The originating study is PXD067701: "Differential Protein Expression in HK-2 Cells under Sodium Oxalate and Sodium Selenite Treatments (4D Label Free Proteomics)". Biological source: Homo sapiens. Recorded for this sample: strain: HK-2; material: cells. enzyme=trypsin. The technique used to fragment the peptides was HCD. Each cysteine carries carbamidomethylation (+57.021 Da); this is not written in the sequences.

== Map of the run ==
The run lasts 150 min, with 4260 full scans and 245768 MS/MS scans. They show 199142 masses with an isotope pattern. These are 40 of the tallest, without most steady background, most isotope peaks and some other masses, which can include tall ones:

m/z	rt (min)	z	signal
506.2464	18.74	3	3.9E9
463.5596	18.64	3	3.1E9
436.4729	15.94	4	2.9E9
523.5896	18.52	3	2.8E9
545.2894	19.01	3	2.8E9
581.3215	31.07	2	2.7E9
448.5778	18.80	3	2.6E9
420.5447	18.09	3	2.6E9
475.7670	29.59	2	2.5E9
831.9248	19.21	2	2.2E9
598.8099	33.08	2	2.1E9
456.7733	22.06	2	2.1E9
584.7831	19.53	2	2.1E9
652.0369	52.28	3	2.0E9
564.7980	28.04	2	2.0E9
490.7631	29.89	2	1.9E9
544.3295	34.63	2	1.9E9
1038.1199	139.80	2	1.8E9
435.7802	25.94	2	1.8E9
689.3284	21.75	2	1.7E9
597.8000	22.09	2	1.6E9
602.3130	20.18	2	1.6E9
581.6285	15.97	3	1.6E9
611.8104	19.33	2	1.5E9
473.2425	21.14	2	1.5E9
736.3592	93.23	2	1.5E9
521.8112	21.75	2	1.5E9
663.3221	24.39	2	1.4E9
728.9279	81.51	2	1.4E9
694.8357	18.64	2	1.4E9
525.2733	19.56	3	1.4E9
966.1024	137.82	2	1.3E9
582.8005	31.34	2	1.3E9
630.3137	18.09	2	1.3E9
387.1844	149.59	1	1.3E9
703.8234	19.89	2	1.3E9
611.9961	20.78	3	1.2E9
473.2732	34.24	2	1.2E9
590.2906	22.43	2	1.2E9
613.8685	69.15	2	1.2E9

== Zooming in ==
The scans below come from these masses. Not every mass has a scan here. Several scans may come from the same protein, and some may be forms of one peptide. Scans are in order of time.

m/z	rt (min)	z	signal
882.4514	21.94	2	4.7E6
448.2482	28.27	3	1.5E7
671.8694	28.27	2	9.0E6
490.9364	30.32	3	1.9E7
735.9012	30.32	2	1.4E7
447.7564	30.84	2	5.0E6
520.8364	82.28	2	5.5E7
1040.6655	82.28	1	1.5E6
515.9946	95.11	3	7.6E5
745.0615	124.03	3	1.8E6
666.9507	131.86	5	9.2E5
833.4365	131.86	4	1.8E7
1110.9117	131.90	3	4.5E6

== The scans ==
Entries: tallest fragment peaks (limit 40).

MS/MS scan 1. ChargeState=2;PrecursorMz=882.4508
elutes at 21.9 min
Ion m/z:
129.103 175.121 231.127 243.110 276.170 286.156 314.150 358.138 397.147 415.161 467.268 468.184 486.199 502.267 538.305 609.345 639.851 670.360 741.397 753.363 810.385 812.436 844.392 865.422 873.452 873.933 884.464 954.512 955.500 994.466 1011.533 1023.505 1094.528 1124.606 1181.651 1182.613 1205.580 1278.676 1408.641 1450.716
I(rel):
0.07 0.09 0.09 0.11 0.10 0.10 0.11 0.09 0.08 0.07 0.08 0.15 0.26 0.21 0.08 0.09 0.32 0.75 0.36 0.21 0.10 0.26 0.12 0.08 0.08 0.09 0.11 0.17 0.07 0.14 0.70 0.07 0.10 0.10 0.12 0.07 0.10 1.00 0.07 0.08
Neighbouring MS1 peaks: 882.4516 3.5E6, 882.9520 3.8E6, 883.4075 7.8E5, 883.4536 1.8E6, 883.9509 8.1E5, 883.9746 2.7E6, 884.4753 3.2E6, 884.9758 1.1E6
Call: AGGGAGDPGLGAAAAPAPETR - 0.99
Ion assignments: 175.12 (y1), 243.11 (b4), 276.17 (y2), 286.16 (a5), 314.15 (b5), 467.27 (int(PGLGAA)), 468.18 (b7-H2O), 486.20 (b7), 502.27 (y4), 639.85 (y14++), 670.36 (y6), 741.40 (y7), 753.36 (b10), 810.39 (b11), 812.44 (y8), 873.45 (prec-H2O++), 873.93 (prec-NH3++), 954.51 (y10), 1011.53 (y11), 1023.51 (b14), 1094.53 (b15), 1124.61 (y12), 1181.65 (y13)

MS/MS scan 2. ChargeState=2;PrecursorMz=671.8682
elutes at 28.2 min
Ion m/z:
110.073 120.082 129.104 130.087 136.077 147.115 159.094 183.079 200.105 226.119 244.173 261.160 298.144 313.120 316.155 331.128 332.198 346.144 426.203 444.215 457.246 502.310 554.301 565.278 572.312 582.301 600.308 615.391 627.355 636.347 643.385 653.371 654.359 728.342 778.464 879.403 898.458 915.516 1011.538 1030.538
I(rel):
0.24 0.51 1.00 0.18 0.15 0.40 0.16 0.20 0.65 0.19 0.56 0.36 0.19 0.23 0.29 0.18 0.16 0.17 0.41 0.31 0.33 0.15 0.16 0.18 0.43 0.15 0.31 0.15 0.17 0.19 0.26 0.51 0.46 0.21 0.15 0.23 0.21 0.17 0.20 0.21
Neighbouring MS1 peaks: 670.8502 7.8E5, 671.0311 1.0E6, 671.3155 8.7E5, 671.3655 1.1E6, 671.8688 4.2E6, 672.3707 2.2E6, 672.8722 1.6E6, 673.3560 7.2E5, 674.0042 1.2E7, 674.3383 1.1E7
Call: AQIDHYLGLANK - 0.99
Ion assignments: 110.07 (imm H), 129.10 (y1-H2O), 130.09 (y1-NH3), 136.08 (imm Y), 147.12 (y1), 183.08 (b2-NH3), 200.11 (b2), 261.16 (y2), 332.20 (y3), 502.31 (y5), 565.28 (b5), 572.31 (y10++), 615.39 (y6), 636.35 (y11++), 728.34 (b6), 778.46 (y7), 898.46 (b8), 915.52 (y8), 1011.54 (b9), 1030.54 (y9)

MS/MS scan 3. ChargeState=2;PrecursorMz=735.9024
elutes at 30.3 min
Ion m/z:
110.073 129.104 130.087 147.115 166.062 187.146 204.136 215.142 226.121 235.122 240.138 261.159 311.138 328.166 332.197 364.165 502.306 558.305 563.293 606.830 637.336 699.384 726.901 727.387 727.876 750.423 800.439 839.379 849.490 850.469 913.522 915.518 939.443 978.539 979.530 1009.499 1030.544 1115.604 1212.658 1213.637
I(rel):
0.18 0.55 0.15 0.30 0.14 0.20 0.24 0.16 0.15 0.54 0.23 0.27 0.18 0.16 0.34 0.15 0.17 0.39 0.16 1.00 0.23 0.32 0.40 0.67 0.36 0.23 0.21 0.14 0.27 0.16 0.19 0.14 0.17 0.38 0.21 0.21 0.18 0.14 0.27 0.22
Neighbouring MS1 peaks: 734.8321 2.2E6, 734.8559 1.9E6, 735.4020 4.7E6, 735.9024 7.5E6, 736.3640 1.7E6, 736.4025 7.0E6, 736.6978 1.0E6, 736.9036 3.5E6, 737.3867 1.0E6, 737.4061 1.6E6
Compared with scan 2, this peptide measures about 128.07 Da heavier. Recurring here: that scan's y1, y2, y3, y5, y8 and y9. Moved by the same mass: that scan's b2 to 328.17 (b3 here).
Call: QAQIDHYLGLANK - 0.99
Ion assignments: 110.07 (imm H), 129.10 (y1-H2O), 130.09 (y1-NH3), 147.12 (y1), 261.16 (y2), 311.14 (b3-NH3), 328.17 (b3), 332.20 (y3), 502.31 (y5), 726.90 (prec-H2O++), 727.39 (prec-NH3++), 839.38 (b7-NH3), 915.52 (y8), 1030.54 (y9)

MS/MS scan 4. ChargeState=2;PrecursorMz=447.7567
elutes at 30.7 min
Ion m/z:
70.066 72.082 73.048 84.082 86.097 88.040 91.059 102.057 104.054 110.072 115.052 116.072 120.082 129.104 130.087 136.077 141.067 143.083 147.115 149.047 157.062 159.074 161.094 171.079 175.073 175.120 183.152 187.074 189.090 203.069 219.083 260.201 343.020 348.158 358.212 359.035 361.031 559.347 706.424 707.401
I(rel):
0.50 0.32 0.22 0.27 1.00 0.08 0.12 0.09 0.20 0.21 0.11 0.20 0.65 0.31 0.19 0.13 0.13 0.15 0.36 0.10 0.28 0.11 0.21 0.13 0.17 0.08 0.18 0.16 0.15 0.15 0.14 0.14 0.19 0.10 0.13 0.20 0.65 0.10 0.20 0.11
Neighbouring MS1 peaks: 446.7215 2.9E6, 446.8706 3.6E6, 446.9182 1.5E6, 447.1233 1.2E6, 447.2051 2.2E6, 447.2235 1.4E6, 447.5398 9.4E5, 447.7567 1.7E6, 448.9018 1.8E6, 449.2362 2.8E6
Call: STFEAVLK - 0.95
Ion assignments: 72.08 (imm V), 84.08 (imm K-NH3), 86.10 (imm L/I), 102.06 (imm E), 120.08 (imm F), 129.10 (y1-H2O), 130.09 (y1-NH3), 147.12 (y1), 161.09 (a2), 171.08 (b2-H2O), 189.09 (b2), 260.20 (y2), 348.16 (int(FEA)), 559.35 (y5), 706.42 (y6)

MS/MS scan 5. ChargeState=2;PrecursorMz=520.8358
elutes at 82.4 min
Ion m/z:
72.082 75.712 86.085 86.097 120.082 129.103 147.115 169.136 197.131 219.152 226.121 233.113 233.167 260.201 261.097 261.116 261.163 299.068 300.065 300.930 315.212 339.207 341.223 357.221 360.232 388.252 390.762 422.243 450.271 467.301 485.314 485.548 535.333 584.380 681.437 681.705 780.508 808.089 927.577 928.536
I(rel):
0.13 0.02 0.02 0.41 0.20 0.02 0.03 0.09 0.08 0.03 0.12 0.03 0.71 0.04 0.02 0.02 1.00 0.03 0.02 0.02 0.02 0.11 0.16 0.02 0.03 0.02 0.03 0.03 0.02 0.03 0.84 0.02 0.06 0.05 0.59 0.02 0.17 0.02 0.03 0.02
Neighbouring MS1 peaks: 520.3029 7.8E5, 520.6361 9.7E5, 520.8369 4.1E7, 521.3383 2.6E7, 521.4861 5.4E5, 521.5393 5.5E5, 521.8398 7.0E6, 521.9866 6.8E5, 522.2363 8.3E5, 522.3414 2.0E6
Call: IFVPVPQLK - 0.99
Ion assignments: 72.08 (imm V), 86.10 (imm L/I), 120.08 (imm F), 129.10 (y1-H2O), 147.12 (y1), 169.14 (int(VP-CO)), 197.13 (int(VP)), 226.12 (int(PQ)), 233.17 (a2), 260.20 (y2), 261.16 (b2), 339.21 (int(PQL)), 341.22 (y6++), 360.23 (b3), 422.24 (int(PVPQ)), 467.30 (y4-H2O), 485.31 (y4), 535.33 (int(PVPQL)), 584.38 (y5), 681.44 (y6), 780.51 (y7), 927.58 (y8)

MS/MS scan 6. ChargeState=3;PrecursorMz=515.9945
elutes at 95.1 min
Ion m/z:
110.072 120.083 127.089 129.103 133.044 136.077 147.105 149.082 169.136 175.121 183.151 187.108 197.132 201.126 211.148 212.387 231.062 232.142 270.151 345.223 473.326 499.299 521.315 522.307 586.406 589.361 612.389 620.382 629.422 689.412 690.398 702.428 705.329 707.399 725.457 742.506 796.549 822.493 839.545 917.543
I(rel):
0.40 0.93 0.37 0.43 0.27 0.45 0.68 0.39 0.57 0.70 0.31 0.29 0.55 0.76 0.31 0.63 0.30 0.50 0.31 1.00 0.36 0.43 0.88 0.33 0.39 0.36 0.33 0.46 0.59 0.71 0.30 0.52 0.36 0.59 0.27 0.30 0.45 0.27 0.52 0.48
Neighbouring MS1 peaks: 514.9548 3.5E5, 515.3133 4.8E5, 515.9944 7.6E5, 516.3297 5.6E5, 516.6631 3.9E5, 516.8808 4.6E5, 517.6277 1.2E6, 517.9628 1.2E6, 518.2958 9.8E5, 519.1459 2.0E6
Call: VPPVQVSPLIK(carb)LGR - 0.85
Ion assignments: 169.14 (a2), 175.12 (y1), 183.15 (int(PL-CO)), 187.11 (int(VS)), 197.13 (b2), 211.15 (int(PL)), 232.14 (y2), 345.22 (y3), 499.30 (y4-NH3), 521.32 (b5), 612.39 (y5-NH3), 620.38 (b6), 629.42 (y5), 689.41 (b7-H2O), 690.40 (b7-NH3), 707.40 (b7), 725.46 (y6-NH3), 742.51 (y6), 839.55 (y7), 917.54 (b9)

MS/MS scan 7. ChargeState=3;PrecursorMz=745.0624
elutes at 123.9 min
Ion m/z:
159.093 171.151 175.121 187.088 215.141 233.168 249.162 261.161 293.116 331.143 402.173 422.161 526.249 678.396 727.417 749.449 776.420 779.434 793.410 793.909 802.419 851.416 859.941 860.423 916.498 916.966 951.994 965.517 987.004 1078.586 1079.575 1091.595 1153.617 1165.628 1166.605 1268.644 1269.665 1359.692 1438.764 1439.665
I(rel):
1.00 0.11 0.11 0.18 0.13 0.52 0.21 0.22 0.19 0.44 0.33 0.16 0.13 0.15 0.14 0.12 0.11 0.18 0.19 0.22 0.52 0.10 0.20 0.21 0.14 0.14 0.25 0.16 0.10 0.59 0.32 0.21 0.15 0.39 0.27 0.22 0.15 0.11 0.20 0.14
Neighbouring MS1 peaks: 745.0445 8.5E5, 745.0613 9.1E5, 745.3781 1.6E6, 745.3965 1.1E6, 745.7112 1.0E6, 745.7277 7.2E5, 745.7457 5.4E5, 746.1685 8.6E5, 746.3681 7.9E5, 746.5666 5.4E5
Call: FLYEELGLDSTSVFEDLKK - 0.90
Ion assignments: 233.17 (a2), 261.16 (b2), 776.42 (y14++), 779.43 (y6), 987.00 (y17++), 1153.62 (y10), 1268.64 (y11)

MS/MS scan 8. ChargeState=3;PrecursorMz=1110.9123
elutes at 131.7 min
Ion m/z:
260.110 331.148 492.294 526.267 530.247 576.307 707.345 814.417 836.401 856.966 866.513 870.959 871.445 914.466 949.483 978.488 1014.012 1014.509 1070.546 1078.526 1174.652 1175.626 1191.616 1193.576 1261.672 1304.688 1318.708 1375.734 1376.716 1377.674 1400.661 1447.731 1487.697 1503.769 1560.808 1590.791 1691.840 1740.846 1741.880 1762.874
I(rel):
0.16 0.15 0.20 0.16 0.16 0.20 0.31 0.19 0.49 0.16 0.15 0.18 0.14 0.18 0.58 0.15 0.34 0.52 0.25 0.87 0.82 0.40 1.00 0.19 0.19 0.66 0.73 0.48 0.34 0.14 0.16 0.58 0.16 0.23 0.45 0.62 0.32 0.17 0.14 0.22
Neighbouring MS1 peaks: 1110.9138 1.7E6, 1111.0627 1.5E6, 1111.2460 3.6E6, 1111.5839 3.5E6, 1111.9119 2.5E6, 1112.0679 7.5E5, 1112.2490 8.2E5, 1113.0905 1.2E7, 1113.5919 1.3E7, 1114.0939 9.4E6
Call: IVKPNGEKPDEFESGISQALLELEMNSDLK - 0.90
Ion assignments: 526.27 (int(PNGEK)), 576.31 (y5), 707.35 (y6), 814.42 (b15++), 836.40 (y7), 866.51 (b8), 870.96 (b16++), 914.47 (b17++), 949.48 (y8), 978.49 (b18++), 1014.01 (b19++), 1014.51 (b19++ isotope), 1070.55 (b20++), 1078.53 (y9), 1191.62 (y10), 1304.69 (y11), 1375.73 (y12), 1503.77 (y13), 1590.79 (y14), 1740.85 (b16)
Likely also present: MQAQAMLEGSPQLNMVGLFR/2 at m/z 1111.06, with 260.11 (b2), 331.15 (b3), 492.29 (y4), 530.25 (b5), 1174.65 (y10), 1318.71 (y12)

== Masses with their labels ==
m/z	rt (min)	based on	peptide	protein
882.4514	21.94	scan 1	AGGGAGDPGLGAAAAPAPETR	RAB32
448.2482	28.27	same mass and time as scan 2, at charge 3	AQIDHYLGLANK	RTN4
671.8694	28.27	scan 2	AQIDHYLGLANK	RTN4
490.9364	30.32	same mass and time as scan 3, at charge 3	QAQIDHYLGLANK	RTN4
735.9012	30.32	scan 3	QAQIDHYLGLANK	RTN4
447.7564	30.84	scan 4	STFEAVLK	RAB32
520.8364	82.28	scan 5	IFVPVPQLK	RPS7
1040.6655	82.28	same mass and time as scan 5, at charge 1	IFVPVPQLK	RPS7
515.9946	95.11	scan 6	VPPVQVSPLIK(carb)LGR	ATP5ME
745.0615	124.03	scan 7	FLYEELGLDSTSVFEDLKK	PREPL
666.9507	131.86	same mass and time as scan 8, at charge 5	IVKPNGEKPDEFESGISQALLELEMNSDLK	RPS7
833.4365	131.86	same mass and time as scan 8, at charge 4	IVKPNGEKPDEFESGISQALLELEMNSDLK	RPS7
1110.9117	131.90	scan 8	IVKPNGEKPDEFESGISQALLELEMNSDLK	RPS7

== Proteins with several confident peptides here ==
- Scans 1 and 4: 2 peptides of Ras-related protein Rab-32 (RAB32, Q13637). These scans cover residues 2-22 and 112-119 of its 225 residues.
- Scans 2 and 3: 2 peptides of Reticulon-4 (RTN4, Q9NQC3). These scans cover residues 1159-1171 of its 1192 residues.
- Scans 5 and 8: 2 peptides of Small ribosomal subunit protein eS7 (RPS7, P62081). These scans cover residues 8-37 and 62-70 of its 194 residues.